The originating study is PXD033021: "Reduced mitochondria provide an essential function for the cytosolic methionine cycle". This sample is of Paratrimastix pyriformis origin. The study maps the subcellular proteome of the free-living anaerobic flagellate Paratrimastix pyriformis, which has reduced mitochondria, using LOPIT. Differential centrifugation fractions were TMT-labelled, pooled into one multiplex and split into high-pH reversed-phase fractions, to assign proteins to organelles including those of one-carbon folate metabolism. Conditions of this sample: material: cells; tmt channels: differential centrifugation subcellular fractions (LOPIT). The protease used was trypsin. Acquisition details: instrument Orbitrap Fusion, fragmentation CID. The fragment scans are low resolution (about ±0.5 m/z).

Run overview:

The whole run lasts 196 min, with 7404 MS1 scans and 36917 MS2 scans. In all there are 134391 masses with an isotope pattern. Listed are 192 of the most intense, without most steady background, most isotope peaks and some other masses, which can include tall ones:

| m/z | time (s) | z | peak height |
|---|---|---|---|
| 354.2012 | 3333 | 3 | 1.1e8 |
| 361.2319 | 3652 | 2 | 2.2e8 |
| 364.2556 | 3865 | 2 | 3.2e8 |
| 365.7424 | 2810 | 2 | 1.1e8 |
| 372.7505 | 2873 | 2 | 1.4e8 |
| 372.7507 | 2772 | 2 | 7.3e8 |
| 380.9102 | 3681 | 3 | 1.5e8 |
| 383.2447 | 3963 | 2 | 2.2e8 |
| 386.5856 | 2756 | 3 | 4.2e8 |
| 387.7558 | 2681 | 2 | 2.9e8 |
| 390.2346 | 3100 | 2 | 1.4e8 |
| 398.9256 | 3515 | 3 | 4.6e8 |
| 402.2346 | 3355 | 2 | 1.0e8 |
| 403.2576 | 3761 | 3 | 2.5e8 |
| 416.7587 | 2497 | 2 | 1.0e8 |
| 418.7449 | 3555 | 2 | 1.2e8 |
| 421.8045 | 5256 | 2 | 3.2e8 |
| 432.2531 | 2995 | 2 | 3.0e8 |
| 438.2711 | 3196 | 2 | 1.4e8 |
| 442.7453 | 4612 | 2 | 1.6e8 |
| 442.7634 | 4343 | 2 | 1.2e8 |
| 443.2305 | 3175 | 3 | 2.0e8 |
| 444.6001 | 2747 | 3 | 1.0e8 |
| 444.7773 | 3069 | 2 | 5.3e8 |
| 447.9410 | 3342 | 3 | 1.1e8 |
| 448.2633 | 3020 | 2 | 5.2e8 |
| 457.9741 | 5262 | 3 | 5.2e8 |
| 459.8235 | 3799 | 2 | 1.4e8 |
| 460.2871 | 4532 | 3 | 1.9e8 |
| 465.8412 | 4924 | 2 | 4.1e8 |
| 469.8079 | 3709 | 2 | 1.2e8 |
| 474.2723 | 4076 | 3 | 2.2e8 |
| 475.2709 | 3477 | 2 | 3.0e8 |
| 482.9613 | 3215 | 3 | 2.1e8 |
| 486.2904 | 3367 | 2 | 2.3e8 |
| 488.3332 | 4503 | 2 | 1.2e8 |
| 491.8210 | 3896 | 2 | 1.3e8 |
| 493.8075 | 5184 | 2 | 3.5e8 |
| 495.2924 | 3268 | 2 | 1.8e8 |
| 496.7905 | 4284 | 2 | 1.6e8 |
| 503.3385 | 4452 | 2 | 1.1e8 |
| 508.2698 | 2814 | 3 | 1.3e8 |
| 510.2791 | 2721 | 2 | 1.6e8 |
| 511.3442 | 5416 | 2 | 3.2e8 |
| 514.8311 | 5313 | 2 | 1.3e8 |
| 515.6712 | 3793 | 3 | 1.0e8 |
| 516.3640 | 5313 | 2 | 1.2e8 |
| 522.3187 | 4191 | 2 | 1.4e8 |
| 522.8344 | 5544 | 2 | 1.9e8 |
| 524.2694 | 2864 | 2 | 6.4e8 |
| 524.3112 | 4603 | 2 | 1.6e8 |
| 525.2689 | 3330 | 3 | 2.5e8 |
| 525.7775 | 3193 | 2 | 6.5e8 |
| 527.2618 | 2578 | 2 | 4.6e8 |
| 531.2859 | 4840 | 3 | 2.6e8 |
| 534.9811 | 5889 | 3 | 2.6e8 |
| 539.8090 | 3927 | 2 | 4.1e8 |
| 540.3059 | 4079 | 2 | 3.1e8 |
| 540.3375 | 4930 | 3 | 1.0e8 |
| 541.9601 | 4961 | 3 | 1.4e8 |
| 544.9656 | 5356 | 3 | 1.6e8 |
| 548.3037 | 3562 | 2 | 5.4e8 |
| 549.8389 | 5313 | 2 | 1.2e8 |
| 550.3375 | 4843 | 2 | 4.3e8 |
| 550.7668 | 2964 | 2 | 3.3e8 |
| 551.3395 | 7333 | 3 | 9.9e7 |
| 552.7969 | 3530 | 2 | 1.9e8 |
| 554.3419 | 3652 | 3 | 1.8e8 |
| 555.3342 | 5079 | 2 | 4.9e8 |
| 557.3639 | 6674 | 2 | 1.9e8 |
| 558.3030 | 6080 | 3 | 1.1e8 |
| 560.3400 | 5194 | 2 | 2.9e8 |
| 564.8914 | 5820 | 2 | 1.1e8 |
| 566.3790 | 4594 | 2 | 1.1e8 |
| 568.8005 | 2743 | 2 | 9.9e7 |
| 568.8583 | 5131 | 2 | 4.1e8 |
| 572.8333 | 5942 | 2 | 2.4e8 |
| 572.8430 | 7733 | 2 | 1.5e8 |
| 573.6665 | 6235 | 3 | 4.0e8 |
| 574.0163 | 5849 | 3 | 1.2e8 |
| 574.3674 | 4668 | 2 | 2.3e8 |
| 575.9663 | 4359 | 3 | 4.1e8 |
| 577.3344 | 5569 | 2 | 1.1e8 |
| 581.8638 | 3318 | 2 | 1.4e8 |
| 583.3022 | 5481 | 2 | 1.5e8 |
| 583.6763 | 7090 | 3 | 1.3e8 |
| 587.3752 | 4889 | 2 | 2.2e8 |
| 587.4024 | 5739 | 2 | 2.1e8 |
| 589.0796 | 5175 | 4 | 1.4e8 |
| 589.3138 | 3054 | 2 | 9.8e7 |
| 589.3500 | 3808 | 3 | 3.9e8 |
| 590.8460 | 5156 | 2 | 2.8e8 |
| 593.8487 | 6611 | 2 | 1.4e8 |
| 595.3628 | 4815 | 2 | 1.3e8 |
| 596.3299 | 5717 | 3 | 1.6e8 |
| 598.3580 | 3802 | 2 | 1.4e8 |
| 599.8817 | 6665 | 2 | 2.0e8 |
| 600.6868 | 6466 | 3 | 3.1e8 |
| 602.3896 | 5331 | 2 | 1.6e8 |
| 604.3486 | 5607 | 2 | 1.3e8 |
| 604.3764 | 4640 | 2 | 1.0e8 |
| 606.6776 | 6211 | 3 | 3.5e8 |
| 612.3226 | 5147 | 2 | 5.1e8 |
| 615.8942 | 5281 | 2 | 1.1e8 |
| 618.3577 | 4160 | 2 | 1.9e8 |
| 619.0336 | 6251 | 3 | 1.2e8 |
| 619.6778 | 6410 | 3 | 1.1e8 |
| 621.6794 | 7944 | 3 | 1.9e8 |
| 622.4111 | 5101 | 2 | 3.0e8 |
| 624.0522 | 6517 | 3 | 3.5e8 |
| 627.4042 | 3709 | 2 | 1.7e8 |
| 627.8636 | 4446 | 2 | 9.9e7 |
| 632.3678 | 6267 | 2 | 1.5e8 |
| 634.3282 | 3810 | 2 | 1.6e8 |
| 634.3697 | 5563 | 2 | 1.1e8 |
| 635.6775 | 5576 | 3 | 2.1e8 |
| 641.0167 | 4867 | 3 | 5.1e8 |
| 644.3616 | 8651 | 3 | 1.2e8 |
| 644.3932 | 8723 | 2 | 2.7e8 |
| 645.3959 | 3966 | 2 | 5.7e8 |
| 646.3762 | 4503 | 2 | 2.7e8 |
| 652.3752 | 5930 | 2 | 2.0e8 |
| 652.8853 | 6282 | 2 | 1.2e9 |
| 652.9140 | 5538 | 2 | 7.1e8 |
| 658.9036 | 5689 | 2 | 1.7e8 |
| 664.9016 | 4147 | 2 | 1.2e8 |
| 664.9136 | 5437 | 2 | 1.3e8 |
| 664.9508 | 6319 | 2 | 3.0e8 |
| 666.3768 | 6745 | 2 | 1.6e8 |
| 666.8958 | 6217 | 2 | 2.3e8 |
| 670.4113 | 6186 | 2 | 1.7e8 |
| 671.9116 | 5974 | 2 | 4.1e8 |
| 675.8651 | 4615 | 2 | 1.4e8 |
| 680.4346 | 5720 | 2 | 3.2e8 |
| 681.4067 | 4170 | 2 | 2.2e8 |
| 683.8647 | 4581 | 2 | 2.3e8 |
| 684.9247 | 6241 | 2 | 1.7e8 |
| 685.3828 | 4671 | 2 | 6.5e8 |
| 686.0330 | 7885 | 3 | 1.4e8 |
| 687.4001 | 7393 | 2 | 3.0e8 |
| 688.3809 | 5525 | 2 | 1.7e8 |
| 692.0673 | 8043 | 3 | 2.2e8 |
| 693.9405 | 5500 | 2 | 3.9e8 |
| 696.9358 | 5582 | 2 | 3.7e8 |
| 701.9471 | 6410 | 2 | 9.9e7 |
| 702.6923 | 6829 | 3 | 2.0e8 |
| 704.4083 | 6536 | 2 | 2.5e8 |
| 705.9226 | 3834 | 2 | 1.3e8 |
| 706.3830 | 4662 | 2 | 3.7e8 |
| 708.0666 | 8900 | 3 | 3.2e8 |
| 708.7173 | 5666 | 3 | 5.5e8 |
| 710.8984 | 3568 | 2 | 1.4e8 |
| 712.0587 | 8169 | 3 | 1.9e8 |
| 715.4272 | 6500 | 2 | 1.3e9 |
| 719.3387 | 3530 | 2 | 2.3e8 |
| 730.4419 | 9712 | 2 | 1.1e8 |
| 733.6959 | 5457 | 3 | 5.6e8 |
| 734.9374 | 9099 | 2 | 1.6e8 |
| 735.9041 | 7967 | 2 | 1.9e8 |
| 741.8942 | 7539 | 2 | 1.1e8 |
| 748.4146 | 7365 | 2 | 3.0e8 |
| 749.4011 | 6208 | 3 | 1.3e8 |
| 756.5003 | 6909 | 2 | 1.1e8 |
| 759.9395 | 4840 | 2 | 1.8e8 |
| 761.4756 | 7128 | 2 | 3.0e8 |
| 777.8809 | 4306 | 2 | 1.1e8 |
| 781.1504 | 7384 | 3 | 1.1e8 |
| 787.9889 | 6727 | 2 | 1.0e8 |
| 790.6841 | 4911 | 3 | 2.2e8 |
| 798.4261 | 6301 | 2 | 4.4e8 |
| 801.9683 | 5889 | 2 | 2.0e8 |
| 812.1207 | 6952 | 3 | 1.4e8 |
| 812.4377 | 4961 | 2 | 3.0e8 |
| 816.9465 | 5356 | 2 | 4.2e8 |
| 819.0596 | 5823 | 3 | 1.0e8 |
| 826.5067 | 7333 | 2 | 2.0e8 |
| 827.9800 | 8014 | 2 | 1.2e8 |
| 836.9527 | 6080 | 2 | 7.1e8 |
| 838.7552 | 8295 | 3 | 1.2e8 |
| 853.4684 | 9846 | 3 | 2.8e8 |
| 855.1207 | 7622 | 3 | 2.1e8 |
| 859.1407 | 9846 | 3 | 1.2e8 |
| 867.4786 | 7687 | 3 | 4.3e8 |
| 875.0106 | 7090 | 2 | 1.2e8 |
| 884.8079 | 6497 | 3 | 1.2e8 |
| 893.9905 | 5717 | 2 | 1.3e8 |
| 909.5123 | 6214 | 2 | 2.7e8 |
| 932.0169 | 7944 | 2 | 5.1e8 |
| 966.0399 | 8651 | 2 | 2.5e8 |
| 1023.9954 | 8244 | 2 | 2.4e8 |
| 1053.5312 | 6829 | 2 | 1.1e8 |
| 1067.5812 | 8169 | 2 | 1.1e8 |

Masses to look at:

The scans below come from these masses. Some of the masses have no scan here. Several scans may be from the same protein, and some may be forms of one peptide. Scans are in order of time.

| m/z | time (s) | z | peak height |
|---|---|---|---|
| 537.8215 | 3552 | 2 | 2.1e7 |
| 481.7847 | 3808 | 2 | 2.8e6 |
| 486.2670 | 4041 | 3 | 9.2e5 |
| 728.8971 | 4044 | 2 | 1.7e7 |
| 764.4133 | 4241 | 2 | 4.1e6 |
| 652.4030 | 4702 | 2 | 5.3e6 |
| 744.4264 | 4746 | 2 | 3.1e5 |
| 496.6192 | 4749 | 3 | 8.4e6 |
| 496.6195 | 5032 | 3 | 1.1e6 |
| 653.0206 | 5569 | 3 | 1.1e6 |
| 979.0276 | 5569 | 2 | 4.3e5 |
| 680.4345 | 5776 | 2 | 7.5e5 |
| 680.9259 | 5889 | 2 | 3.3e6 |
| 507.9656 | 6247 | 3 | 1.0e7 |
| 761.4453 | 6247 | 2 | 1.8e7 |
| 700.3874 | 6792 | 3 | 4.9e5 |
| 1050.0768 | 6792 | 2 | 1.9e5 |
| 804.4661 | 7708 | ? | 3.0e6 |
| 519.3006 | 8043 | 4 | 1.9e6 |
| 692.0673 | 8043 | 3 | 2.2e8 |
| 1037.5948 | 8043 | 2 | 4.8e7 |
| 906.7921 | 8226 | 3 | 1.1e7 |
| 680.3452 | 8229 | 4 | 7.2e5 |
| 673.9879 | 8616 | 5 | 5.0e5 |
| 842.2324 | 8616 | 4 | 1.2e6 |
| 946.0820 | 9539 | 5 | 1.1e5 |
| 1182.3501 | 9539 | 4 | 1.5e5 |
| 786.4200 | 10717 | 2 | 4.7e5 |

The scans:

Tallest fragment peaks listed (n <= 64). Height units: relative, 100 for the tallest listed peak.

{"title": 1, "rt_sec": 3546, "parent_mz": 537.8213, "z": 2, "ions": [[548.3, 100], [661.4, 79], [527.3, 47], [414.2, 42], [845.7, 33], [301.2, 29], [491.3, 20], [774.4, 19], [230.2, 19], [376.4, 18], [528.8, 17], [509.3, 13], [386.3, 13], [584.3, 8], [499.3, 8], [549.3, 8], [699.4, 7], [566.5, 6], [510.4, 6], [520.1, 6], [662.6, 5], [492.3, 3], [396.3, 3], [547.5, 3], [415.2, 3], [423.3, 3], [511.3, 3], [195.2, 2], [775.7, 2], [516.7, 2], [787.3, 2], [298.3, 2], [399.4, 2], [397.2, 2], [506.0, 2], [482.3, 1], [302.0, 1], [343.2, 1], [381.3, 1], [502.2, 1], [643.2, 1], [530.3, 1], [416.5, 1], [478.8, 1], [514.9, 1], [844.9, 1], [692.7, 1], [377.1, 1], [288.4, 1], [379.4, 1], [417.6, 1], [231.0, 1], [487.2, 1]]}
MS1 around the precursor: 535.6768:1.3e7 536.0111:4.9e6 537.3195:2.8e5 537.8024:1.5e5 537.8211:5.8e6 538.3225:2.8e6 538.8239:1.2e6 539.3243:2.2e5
Candidate sequences: {"TQAILGDK[TMT6plex]": "99%"}
Matched peaks:
b2 230.2
b3 301.2
y1 376.4
a4 386.3
b4-H2O 396.3
b4 414.2
b4 M+1 415.2
y6++ 423.3
y2 491.3
y2 M+1 492.3
a5 499.3
b5-H2O 509.3
b5 527.3
parent-H2O++ 528.8
y3 548.3
y3 M+1 549.3
b6 584.3
y4 661.4
y4 M+1 662.6
b7 699.4
y5 774.4
y6 845.7

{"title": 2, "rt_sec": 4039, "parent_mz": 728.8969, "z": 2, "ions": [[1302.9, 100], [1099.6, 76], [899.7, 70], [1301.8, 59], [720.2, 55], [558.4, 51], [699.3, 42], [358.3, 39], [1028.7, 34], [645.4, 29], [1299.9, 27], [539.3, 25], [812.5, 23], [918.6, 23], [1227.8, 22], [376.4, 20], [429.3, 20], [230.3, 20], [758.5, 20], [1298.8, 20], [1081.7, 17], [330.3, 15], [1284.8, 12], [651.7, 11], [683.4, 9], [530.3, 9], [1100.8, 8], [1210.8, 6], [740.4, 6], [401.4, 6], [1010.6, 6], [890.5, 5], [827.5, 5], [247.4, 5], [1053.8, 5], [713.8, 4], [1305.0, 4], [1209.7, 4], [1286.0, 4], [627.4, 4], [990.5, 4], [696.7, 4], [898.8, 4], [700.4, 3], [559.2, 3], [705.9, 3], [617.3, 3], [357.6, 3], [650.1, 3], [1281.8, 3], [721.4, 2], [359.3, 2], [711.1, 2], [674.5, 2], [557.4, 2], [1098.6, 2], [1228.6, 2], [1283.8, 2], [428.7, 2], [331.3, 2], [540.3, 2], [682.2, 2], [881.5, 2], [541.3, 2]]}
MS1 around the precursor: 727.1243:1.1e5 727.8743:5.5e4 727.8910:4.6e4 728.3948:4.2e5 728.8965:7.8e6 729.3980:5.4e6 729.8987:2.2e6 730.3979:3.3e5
Candidate sequences: {"[TMT6plex]-QAESLC[Carbamidomethyl]YK[TMT6plex]": "99%"}
Matched peaks:
a1 330.3
b1 358.3
y1 376.4
a2 401.4
b2 429.3
a3 530.3
y2 539.3
b3 558.4
b3 M+1 559.2
a4 617.3
b4-H2O 627.4
b4 645.4
y3 699.3
y3 M+1 700.4
parent-H2O++ 720.2
b5-H2O 740.4
b5 758.5
y4 812.5
y5-H2O 881.5
a6 890.5
y5 899.7
b6 918.6
y6-H2O 1010.6
y6 1028.7
b7 or y7-H2O 1081.7
y7 1099.6
y7 M+1 1100.8

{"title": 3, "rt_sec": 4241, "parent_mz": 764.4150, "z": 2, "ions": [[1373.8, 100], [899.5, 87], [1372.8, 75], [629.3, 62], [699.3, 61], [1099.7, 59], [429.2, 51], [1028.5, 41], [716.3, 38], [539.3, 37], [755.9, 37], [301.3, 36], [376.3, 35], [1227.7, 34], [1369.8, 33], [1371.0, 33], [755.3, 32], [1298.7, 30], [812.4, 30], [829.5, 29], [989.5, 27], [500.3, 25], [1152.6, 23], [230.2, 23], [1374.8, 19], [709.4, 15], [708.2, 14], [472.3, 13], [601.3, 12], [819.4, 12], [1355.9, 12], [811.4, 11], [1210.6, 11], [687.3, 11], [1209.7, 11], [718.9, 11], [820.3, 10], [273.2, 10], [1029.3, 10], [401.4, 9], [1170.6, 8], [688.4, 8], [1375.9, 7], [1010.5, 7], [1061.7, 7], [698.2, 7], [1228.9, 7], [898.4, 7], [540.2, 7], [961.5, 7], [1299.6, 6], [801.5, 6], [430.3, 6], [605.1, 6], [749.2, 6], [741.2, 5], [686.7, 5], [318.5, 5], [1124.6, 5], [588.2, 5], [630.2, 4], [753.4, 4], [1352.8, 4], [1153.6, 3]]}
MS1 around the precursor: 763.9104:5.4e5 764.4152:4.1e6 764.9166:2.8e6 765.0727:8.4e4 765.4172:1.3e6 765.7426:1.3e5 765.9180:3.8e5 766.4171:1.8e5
Compared with scan 2, this peptide measures about 71.04 Da heavier. The peaks in common include scan 2's y1, y2, y3, y4, y5, y6 and y7. Moved by the same mass: that scan's b1 to 429.2 (b2 here), b2 to 500.3 (b3 here), b3 to 629.3 (b4 here), b4 to 716.3 (b5 here), b5 to 829.5 (b6 here).
Candidate sequences: {"[TMT6plex]-AQAESLC[Carbamidomethyl]YK[TMT6plex]": "99%"}
Matched peaks:
a1 273.2
b1 301.3
y1 376.3
a2 401.4
b2 429.2
b2 M+1 430.3
a3 472.3
b3 500.3
y2 539.3
y2 M+1 540.2
a4 601.3
b4 629.3
b4 M+1 630.2
y3 699.3
b5 716.3
parent-H2O++ 755.9
a6 801.5
b6-H2O 811.4
y4 812.4
b6 829.5
y5 899.5
a7 961.5
b7 989.5
y6-H2O 1010.5
y6 1028.5
y7 1099.7
a8 1124.6
b8 1152.6
b8 M+1 1153.6
y8-NH3 1210.6
y8 1227.7
y8 M+1 1228.9

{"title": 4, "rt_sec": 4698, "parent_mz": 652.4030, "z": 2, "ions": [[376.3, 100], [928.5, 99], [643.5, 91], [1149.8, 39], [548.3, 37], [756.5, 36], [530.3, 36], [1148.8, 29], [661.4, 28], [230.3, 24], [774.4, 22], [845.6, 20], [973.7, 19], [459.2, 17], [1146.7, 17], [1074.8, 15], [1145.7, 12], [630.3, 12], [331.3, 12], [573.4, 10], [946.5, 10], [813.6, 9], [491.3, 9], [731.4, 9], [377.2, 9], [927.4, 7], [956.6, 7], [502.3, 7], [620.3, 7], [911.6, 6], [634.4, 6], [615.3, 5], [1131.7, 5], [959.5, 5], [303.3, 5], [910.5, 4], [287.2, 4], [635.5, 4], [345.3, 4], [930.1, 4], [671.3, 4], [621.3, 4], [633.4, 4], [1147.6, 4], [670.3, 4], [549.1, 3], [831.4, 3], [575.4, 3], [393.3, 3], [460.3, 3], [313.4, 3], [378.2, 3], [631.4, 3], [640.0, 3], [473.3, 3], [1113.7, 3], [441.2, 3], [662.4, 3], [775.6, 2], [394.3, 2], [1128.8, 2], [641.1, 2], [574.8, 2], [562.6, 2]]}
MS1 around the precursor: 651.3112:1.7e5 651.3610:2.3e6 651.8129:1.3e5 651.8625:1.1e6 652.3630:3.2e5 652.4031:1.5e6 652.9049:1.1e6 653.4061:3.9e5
Relative to scan 1, this peptide measures about 229.16 Da heavier. Recurring here: that scan's y1, y2, y3, y4, y5 and y6. Moved by the same mass: scan 1's b2 to 459.2, b3 to 530.3, b5 to 756.5, b6 to 813.6, b7 to 928.5.
Candidate sequences: {"[TMT6plex]-TQAILGDK[TMT6plex]": "99%"}
Matched peaks:
a1 303.3
b1 331.3
y1 376.3
y1 M+1 377.2
b2-H2O 441.2
b2 459.2
b2 M+1 460.3
y2-H2O 473.3
y2 491.3
a3 502.3
b3 530.3
y3 548.3
parent-H2O++ 643.5
y4 661.4
y4 M+1 662.4
b5 756.5
y5 774.4
b6 813.6
y6 845.6
b7-H2O 910.5
b7-NH3 911.6
b7 928.5
y7-NH3 956.6
y7 973.7

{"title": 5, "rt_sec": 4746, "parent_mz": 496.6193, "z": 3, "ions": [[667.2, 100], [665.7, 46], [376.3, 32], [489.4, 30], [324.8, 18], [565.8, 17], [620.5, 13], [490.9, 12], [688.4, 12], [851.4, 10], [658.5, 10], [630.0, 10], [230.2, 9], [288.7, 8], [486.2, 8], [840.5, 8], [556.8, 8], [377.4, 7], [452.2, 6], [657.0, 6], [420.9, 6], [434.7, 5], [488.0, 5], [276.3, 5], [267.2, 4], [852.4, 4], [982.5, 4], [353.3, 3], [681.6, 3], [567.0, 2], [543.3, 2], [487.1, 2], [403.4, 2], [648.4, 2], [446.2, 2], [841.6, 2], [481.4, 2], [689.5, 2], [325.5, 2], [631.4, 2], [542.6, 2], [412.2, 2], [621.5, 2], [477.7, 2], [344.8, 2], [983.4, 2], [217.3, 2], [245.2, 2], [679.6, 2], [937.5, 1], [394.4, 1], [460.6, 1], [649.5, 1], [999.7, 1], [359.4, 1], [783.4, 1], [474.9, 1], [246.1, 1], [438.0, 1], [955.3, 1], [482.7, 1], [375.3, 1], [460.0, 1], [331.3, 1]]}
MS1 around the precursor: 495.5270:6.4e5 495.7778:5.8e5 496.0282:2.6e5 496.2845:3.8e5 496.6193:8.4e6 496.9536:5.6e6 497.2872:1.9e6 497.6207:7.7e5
Candidate sequences: {"[TMT6plex]-FRDGYMIK[TMT6plex]": "99%"}
Matched peaks:
b2++ 267.2
b3++ 324.8
b4++ 353.3
y1 376.3
y1 M+1 377.4
y5++ 420.9
b5++ 434.7
y2 489.4
parent-H2O+++ 490.9
y3 620.5
y3 M+1 621.5
b3 648.4
b4-NH3 688.4
b4-NH3 M+1 689.5
y5 840.5
y5 M+1 841.6
b5-NH3 851.4
b5-NH3 M+1 852.4
b6-NH3 982.5
b6-NH3 M+1 983.4

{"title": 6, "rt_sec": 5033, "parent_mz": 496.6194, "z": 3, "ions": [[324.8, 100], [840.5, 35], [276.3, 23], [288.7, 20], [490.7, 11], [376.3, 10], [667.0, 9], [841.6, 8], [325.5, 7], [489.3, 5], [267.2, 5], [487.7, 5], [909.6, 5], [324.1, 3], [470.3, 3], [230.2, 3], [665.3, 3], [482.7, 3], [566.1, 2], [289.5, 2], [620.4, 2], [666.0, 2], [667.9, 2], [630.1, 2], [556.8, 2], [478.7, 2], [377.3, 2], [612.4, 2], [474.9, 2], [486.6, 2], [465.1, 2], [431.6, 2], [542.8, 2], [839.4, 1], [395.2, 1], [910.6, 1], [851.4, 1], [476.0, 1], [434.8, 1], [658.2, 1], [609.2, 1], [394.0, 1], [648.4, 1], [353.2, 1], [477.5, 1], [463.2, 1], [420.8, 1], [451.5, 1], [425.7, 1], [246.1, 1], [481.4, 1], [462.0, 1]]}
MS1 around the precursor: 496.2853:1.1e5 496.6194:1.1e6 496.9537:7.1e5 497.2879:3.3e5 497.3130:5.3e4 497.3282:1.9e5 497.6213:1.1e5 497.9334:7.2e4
Same precursor as scan 5, but 5 min later. Shared peaks include that scan's b2++, b3++, y1, y2 and y5.
Candidate sequences: {"[TMT6plex]-FRDGYMIK[TMT6plex]": "99%"}
Matched peaks:
b2++ 267.2
b3++ 324.8
y1 376.3
y2 489.3
parent-H2O+++ 490.7
y5 840.5
y5 M+1 841.6

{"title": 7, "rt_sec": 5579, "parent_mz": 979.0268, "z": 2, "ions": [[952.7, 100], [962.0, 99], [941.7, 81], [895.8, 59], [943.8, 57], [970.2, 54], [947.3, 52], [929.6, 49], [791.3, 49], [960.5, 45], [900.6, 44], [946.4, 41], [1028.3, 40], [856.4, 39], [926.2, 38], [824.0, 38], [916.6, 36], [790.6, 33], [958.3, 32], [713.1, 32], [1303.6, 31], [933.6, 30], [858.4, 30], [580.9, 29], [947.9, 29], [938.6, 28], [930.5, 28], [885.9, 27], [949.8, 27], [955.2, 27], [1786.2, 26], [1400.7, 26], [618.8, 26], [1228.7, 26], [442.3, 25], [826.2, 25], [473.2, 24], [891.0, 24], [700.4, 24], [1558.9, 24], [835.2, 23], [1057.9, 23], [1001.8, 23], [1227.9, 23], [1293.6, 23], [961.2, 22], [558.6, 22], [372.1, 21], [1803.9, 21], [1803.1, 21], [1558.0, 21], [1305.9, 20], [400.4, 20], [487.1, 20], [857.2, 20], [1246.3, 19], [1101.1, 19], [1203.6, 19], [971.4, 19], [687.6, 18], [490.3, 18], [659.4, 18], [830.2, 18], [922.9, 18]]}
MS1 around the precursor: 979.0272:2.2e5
Compared with scan 3, the neutral mass is about 429.22 Da heavier. The peaks in common include that scan's y6. Shifted by that mass: scan 3's b2 to 858.4 (b7 here), b3 to 929.6 (b8 here).
Candidate sequences: {"[TMT6plex]-GLSATAQAESLC[Carbamidomethyl]YK[TMT6plex]": "90%"}
Matched peaks:
a2 372.1
b2 400.4
b3 487.1
b5 659.4
y10++ 700.4
b7 858.4
b8 929.6
b8 M+1 930.5
parent-H2O++ 970.2
y6 1028.3
b12-H2O 1400.7

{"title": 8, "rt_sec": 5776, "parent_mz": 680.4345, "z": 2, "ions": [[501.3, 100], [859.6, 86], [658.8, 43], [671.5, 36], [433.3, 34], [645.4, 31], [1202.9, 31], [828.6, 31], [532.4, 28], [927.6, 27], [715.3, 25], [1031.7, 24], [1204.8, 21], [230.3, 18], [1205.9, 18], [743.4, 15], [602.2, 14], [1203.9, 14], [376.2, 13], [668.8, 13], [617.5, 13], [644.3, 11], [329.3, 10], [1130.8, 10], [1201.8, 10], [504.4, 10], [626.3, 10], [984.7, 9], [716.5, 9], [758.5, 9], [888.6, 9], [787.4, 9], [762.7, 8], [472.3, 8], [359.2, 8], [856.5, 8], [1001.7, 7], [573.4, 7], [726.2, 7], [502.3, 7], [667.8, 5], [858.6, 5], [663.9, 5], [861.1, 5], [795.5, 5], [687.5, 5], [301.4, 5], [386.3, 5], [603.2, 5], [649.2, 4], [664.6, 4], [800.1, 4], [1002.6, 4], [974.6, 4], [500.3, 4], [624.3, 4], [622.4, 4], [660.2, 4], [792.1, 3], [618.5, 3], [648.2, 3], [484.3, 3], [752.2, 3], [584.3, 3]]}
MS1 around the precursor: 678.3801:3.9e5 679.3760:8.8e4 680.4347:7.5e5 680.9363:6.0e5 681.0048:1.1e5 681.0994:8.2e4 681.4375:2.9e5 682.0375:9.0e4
Candidate sequences: {"[TMT6plex]-ELTAVIQK[TMT6plex]": "99%"}
Matched peaks:
y1 376.2
b2 472.3
y7++ 501.3
y2 504.4
b3 573.4
y3 617.5
y3 M+1 618.5
b4-H2O 626.3
b4 644.3
parent-H2O++ 671.5
a5 715.3
b5 743.4
y5 787.4
b6 856.5
y6 888.6
b7 or y7-NH3 984.7
y7 1001.7
y7 M+1 1002.6

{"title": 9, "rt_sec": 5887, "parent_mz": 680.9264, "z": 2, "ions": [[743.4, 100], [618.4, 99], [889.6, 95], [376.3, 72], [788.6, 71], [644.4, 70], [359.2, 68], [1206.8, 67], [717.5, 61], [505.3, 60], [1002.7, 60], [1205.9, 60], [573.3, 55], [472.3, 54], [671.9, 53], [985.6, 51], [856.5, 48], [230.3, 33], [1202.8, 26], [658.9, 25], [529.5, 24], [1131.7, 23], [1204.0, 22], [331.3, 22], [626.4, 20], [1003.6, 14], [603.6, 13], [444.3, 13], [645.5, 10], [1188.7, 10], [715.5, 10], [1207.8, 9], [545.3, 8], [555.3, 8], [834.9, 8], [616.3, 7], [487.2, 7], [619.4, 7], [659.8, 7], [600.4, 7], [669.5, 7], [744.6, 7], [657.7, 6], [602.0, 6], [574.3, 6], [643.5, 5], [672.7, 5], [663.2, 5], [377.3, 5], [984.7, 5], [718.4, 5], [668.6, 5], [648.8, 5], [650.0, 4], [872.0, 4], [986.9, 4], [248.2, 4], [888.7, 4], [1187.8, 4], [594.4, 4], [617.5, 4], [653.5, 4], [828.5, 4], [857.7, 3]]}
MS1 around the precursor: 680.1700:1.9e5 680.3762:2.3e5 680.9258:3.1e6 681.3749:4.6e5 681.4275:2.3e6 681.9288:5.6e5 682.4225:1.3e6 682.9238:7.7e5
Relative to scan 8, this peptide measures about 0.98 Da heavier. Recurring here: that scan's b2, b3, b4, b5, b6 and y1.
Candidate sequences: {"[TMT6plex]-ELTAVIQ[Deamidated]K[TMT6plex]": "99%"}
Matched peaks:
a1 331.3
b1 359.2
y1 376.3
y1 M+1 377.3
a2 444.3
b2 472.3
y2-H2O 487.2
y2 505.3
a3 545.3
b3-H2O 555.3
b3 573.3
b3 M+1 574.3
y3-H2O 600.4
y3 618.4
y3 M+1 619.4
b4-H2O 626.4
b4 644.4
b4 M+1 645.5
parent-H2O++ 671.9
a5 715.5
y4 717.5
y4 M+1 718.4
b5 743.4
b5 M+1 744.6
y5 788.6
a6 828.5
b6 856.5
y6 889.6
y7-H2O 984.7
b7 985.6
y7 1002.7
y7 M+1 1003.6

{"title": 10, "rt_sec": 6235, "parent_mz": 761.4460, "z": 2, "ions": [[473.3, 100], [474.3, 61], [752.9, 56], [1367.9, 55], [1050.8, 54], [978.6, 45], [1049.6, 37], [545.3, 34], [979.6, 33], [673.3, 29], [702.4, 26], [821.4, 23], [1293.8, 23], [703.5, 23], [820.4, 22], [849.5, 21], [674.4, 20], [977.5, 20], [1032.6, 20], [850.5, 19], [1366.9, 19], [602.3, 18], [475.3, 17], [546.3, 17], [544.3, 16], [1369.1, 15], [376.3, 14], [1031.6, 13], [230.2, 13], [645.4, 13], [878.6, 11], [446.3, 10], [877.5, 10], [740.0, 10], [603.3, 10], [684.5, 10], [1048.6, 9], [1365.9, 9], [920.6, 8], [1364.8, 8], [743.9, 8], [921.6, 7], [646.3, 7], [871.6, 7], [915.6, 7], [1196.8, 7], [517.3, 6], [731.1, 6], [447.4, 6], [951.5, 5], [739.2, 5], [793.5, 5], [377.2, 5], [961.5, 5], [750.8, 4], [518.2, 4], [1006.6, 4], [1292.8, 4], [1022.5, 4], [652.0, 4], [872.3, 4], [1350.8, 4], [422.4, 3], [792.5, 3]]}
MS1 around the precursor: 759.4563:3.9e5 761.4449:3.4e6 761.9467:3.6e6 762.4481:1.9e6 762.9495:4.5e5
Candidate sequences: {"[TMT6plex]-PFAGAFGTAPK[TMT6plex]": "99%"}
Matched peaks:
y1 376.3
y1 M+1 377.2
a2 446.3
y2 473.3
a3 517.3
y3 544.3
b3 545.3
b3 M+1 546.3
b4 602.3
y4 645.4
b5 673.3
y5-H2O 684.5
y5 702.4
parent-H2O++ 752.9
a6 792.5
b6 820.4
y6 849.5
b7 877.5
y7 920.6
b8-NH3 961.5
y8 977.5
b8 978.6
b8 M+1 979.6
b9-H2O or y9-NH3 1031.6
y9 1048.6
b9 1049.6

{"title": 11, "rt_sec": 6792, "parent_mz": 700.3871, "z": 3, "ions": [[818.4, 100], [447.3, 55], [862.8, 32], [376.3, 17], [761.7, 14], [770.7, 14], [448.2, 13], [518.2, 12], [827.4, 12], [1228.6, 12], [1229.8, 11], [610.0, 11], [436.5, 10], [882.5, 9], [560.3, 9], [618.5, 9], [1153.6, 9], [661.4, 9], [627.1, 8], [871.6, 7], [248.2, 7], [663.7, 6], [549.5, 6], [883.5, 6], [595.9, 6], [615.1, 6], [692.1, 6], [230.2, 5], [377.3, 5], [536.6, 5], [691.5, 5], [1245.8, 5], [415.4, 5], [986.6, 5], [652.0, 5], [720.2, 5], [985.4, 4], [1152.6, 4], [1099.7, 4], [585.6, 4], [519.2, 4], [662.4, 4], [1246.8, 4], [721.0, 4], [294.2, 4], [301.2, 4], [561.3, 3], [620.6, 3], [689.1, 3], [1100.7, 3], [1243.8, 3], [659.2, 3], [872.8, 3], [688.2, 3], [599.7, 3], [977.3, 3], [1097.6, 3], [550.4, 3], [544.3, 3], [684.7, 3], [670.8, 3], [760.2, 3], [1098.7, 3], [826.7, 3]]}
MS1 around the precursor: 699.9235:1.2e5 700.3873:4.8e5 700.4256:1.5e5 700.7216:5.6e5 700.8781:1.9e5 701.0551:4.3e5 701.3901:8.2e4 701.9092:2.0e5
Candidate sequences: {"[TMT6plex]-TVNSSTYDMPITIAK[TMT6plex]": "99%"}
Matched peaks:
y1 376.3
y1 M+1 377.3
y6++ 436.5
y2 447.3
y2 M+1 448.2
b3 544.3
y3 560.3
y3 M+1 561.3
y4 661.4
y4 M+1 662.4
y10++ 691.5
b12++ 770.7
b13-H2O++ 818.4
b13++ 827.4
b14++ 862.8
y6 871.6
b8 1097.6
y8-H2O 1099.7
b9 1228.6
b9 M+1 1229.8

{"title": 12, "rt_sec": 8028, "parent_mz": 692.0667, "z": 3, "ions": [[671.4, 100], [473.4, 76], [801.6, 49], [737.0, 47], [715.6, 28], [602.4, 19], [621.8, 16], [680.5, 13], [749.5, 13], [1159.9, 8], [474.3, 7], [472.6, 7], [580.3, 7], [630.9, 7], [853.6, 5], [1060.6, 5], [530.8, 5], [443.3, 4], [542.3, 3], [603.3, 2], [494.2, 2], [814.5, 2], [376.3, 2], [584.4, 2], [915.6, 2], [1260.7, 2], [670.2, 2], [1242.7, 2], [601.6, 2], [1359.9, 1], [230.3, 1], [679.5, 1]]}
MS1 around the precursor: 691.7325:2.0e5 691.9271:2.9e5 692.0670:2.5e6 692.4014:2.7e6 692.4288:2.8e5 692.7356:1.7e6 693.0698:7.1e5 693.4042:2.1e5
Candidate sequences: {"[TMT6plex]-DYLQPDVVTVLEPK[TMT6plex]": "99%"}
Matched peaks:
y1 376.3
y2 473.4
y2 M+1 474.3
b7++ 530.8
b8++ 580.3
y3 602.4
b9-H2O++ 621.8
b9++ 630.9
b10-H2O++ 671.4
b10++ 680.5
y4 715.6
b11++ 737.0
b4 749.5
b12++ 801.6
y5 814.5
y6 915.6
b7 1060.6
b8 1159.9
b9 1260.7
b10 1359.9

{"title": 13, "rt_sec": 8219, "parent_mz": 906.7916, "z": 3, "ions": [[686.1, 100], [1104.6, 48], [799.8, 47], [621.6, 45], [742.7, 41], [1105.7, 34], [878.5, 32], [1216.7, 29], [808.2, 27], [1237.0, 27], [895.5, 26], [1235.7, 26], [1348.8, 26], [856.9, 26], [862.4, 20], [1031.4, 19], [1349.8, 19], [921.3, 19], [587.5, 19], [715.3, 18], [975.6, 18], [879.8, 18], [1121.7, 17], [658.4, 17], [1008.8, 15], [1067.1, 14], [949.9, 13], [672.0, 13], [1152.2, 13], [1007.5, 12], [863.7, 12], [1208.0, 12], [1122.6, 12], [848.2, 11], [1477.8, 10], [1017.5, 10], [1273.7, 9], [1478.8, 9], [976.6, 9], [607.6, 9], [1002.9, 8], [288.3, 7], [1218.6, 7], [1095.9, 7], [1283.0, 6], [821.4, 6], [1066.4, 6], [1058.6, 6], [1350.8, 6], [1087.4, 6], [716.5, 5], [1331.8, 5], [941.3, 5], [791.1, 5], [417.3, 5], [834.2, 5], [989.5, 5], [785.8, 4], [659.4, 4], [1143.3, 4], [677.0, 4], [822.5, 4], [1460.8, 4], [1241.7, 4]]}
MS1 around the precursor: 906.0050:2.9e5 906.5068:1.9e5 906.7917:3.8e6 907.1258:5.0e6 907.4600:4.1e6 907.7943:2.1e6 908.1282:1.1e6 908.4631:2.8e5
Candidate sequences: {"[TMT6plex]-ELNEFLEHELNNEGYAGLELR": "99%"}
Matched peaks:
y2 288.3
y3 417.3
y5 587.5
b8++ 621.6
y6 658.4
y6 M+1 659.4
b9++ 686.1
b4 715.3
b4 M+1 716.5
b10++ 742.7
b11++ 799.8
y14++ 808.2
y7 821.4
y7 M+1 822.5
b12++ 856.9
b5 862.4
y15-H2O++ 863.7
y8 878.5
b13++ 921.3
b14++ 949.9
b6 975.6
b6 M+1 976.6
y9-H2O 989.5
y17++ 1002.9
y9 1007.5
b15++ 1031.4
b16++ 1066.4
b7 1104.6
b7 M+1 1105.7
y10 1121.7
y10 M+1 1122.6
y11-NH3 1218.6
y11 1235.7
b8 1241.7
y12-NH3 1331.8
y12 1348.8
y12 M+1 1349.8
y13-NH3 1460.8
y13 1477.8
y13 M+1 1478.8

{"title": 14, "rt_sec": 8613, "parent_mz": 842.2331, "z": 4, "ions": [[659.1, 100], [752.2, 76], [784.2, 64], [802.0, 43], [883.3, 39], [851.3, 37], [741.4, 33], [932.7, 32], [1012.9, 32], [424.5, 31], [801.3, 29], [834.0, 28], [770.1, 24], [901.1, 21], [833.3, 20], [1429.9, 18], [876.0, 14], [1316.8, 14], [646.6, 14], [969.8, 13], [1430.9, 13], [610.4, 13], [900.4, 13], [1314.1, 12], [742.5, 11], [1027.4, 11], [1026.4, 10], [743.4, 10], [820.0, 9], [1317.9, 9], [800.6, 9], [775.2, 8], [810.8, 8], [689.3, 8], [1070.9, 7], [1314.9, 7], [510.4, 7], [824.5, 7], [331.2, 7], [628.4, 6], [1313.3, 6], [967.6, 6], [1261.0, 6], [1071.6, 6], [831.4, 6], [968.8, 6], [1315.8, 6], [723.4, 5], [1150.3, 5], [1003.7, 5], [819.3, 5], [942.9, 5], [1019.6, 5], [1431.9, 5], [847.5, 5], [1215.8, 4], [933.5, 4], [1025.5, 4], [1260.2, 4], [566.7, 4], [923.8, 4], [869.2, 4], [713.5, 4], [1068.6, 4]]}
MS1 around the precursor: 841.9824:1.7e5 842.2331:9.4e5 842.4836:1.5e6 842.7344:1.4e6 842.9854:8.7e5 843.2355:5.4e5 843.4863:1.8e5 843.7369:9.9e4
Candidate sequences: {"[TMT6plex]-TPISIPETFVDHVVVWPSLGDNK[TMT6plex]K[TMT6plex]": "99%"}
Matched peaks:
b1 331.2
y3++ 424.5
y5++ 510.4
b4-H2O or y7++ 610.4
b4 628.4
y13+++ 646.6
y8++ 659.1
a5 713.5
b5-H2O 723.4
b5 741.4
b5 M+1 742.5
y9++ 752.2
b12++ 784.2
y17+++ 800.6
b13-H2O++ 824.5
b13++ 834.0
y3 847.5
y11++ 851.3
y19+++ 876.0
b14++ 883.3
y12++ 900.4
b15++ 932.7
b7 967.6
y23+++ 1012.9
y5 1019.6
y14++ 1026.4
b8 1068.6
b9 1215.8
b21++ 1260.2
y19++ 1313.3
y8 1316.8
y8 M+1 1317.9
b11 1429.9
b11 M+1 1430.9

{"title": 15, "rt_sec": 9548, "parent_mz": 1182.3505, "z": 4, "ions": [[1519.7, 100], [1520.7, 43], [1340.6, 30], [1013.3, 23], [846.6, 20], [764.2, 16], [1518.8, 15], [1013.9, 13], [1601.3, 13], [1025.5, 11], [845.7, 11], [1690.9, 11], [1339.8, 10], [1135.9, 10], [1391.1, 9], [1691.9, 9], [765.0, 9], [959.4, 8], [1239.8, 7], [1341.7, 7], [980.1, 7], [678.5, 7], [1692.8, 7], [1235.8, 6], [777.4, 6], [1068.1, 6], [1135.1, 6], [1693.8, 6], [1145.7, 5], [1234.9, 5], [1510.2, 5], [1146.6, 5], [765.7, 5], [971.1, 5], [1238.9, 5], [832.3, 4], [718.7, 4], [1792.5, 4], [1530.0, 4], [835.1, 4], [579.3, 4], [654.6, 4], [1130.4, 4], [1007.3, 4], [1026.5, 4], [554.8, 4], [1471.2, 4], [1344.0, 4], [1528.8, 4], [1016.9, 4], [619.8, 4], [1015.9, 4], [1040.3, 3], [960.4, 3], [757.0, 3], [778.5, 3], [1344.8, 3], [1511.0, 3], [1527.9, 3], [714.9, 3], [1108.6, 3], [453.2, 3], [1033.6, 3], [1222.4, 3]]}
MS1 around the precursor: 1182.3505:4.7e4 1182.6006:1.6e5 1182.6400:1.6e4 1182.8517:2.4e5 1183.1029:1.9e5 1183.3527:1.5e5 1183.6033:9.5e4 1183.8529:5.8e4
Candidate sequences: {"[TMT6plex]-HVIVVTDNMC[Carbamidomethyl]EYPC[Carbamidomethyl]TPISIPETFVDHVVVWPSLGDNK[TMT6plex]": "90%"}
Matched peaks:
b3 579.3
b9++ 619.8
b4 678.5
b11++ 764.2
b5 777.4
b5 M+1 778.5
b12++ 845.7
y7 959.4
y7 M+1 960.4
y15++ 971.1
y25+++ 1013.3
y8 1145.7
y20++ 1234.9
y22++ 1339.8
y25++ 1518.8
b11 1527.9
b12 1690.9
b12 M+1 1691.9

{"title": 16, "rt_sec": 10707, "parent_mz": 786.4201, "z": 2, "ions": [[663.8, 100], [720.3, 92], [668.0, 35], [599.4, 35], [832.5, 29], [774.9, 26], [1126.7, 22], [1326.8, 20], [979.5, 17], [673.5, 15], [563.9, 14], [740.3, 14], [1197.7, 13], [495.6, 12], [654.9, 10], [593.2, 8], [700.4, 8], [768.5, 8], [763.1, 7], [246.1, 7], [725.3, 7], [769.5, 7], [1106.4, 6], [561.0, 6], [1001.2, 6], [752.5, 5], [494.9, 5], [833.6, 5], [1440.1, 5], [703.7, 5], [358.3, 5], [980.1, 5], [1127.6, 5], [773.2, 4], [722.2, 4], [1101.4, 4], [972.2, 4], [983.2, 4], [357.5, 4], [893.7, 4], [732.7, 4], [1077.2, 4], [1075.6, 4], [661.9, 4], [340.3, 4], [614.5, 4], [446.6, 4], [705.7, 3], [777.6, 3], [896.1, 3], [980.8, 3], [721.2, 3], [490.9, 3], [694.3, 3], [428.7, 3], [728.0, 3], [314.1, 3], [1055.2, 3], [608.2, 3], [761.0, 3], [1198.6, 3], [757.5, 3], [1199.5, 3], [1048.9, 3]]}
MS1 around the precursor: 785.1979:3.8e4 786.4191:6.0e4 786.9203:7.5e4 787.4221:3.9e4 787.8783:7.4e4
Candidate sequences: {"[TMT6plex]-FIADGVFFAELN": "99%"}
Matched peaks:
y2 246.1
y3-NH3 358.3
y5 593.2
y6-H2O 722.2
y6 740.3
b6 832.5
b6 M+1 833.6
b7 979.5
b8 1126.7
b8 M+1 1127.6
b9 1197.7
b9 M+1 1198.6
b10 1326.8

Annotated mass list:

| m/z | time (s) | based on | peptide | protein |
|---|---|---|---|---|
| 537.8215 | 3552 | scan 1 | TQAILGDK[TMT6plex] | 40S ribosomal protein S3 (A0ABQ8ULE9) |
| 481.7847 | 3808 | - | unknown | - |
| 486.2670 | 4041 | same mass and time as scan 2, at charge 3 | [TMT6plex]-QAESLC[Carbamidomethyl]YK[TMT6plex] | 40S ribosomal protein S3 (A0ABQ8ULE9) |
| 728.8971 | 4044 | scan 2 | [TMT6plex]-QAESLC[Carbamidomethyl]YK[TMT6plex] | 40S ribosomal protein S3 (A0ABQ8ULE9) |
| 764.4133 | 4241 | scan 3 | [TMT6plex]-AQAESLC[Carbamidomethyl]YK[TMT6plex] | 40S ribosomal protein S3 (A0ABQ8ULE9) |
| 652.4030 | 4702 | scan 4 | [TMT6plex]-TQAILGDK[TMT6plex] | 40S ribosomal protein S3 (A0ABQ8ULE9) |
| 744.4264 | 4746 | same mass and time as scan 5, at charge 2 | [TMT6plex]-FRDGYMIK[TMT6plex] | 40S ribosomal protein S3 (A0ABQ8ULE9) |
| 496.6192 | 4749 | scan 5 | [TMT6plex]-FRDGYMIK[TMT6plex] | 40S ribosomal protein S3 (A0ABQ8ULE9) |
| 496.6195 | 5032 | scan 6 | [TMT6plex]-FRDGYMIK[TMT6plex] | 40S ribosomal protein S3 (A0ABQ8ULE9) |
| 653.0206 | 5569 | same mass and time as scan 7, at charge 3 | [TMT6plex]-GLSATAQAESLC[Carbamidomethyl]YK[TMT6plex] | 40S ribosomal protein S3 (A0ABQ8ULE9) |
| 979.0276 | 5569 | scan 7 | [TMT6plex]-GLSATAQAESLC[Carbamidomethyl]YK[TMT6plex] | 40S ribosomal protein S3 (A0ABQ8ULE9) |
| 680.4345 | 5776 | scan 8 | [TMT6plex]-ELTAVIQK[TMT6plex] | 40S ribosomal protein S3 (A0ABQ8ULE9) |
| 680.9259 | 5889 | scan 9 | [TMT6plex]-ELTAVIQ[Deamidated]K[TMT6plex] | 40S ribosomal protein S3 (A0ABQ8ULE9) |
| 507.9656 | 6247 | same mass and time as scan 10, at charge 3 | [TMT6plex]-PFAGAFGTAPK[TMT6plex] | Citrate lyase alpha chain (A0ABQ8U7X2) |
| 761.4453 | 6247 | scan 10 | [TMT6plex]-PFAGAFGTAPK[TMT6plex] | Citrate lyase alpha chain (A0ABQ8U7X2) |
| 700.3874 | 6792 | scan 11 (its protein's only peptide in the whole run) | [TMT6plex]-TVNSSTYDMPITIAK[TMT6plex] | VPS37 C-terminal domain-containing protein (A0ABQ8ULK5) (rests on one peptide) |
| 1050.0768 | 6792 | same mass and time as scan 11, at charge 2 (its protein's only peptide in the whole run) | [TMT6plex]-TVNSSTYDMPITIAK[TMT6plex] | VPS37 C-terminal domain-containing protein (A0ABQ8ULK5) (rests on one peptide) |
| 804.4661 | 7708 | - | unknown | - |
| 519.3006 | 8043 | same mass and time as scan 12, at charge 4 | [TMT6plex]-DYLQPDVVTVLEPK[TMT6plex] | 40S ribosomal protein S3 (A0ABQ8ULE9) |
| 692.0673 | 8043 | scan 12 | [TMT6plex]-DYLQPDVVTVLEPK[TMT6plex] | 40S ribosomal protein S3 (A0ABQ8ULE9) |
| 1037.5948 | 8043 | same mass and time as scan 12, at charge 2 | [TMT6plex]-DYLQPDVVTVLEPK[TMT6plex] | 40S ribosomal protein S3 (A0ABQ8ULE9) |
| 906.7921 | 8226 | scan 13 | [TMT6plex]-ELNEFLEHELNNEGYAGLELR | 40S ribosomal protein S3 (A0ABQ8ULE9) |
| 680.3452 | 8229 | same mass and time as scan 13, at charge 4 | [TMT6plex]-ELNEFLEHELNNEGYAGLELR | 40S ribosomal protein S3 (A0ABQ8ULE9) |
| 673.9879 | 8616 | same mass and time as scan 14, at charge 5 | [TMT6plex]-TPISIPETFVDHVVVWPSLGDNK[TMT6plex]K[TMT6plex] | Citrate lyase alpha chain (A0ABQ8U7X2) |
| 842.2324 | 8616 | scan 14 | [TMT6plex]-TPISIPETFVDHVVVWPSLGDNK[TMT6plex]K[TMT6plex] | Citrate lyase alpha chain (A0ABQ8U7X2) |
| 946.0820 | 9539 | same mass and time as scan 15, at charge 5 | [TMT6plex]-HVIVVTDNMC[Carbamidomethyl]EYPC[Carbamidomethyl]TPISIPETFVDHVVVWPSLGDNK[TMT6plex] | Citrate lyase alpha chain (A0ABQ8U7X2) |
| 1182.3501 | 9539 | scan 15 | [TMT6plex]-HVIVVTDNMC[Carbamidomethyl]EYPC[Carbamidomethyl]TPISIPETFVDHVVVWPSLGDNK[TMT6plex] | Citrate lyase alpha chain (A0ABQ8U7X2) |
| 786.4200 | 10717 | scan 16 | [TMT6plex]-FIADGVFFAELN | 40S ribosomal protein S3 (A0ABQ8ULE9) |

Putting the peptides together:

- Scans 1, 2, 3, 4, 5, 6, 7, 8, 9, 12, 13 and 16: 9 peptides of 40S ribosomal protein S3 (PAPYR_4798, A0ABQ8ULE9). These scans cover residues 13-42, 57-64, 70-77, 97-110, 154-161 and 203-216 of its 264 residues.
- Scans 10, 14 and 15: 3 peptides of Citrate lyase alpha chain (PAPYR_9652, A0ABQ8U7X2). These scans cover residues 36-46 and 221-258 of its 1005 residues.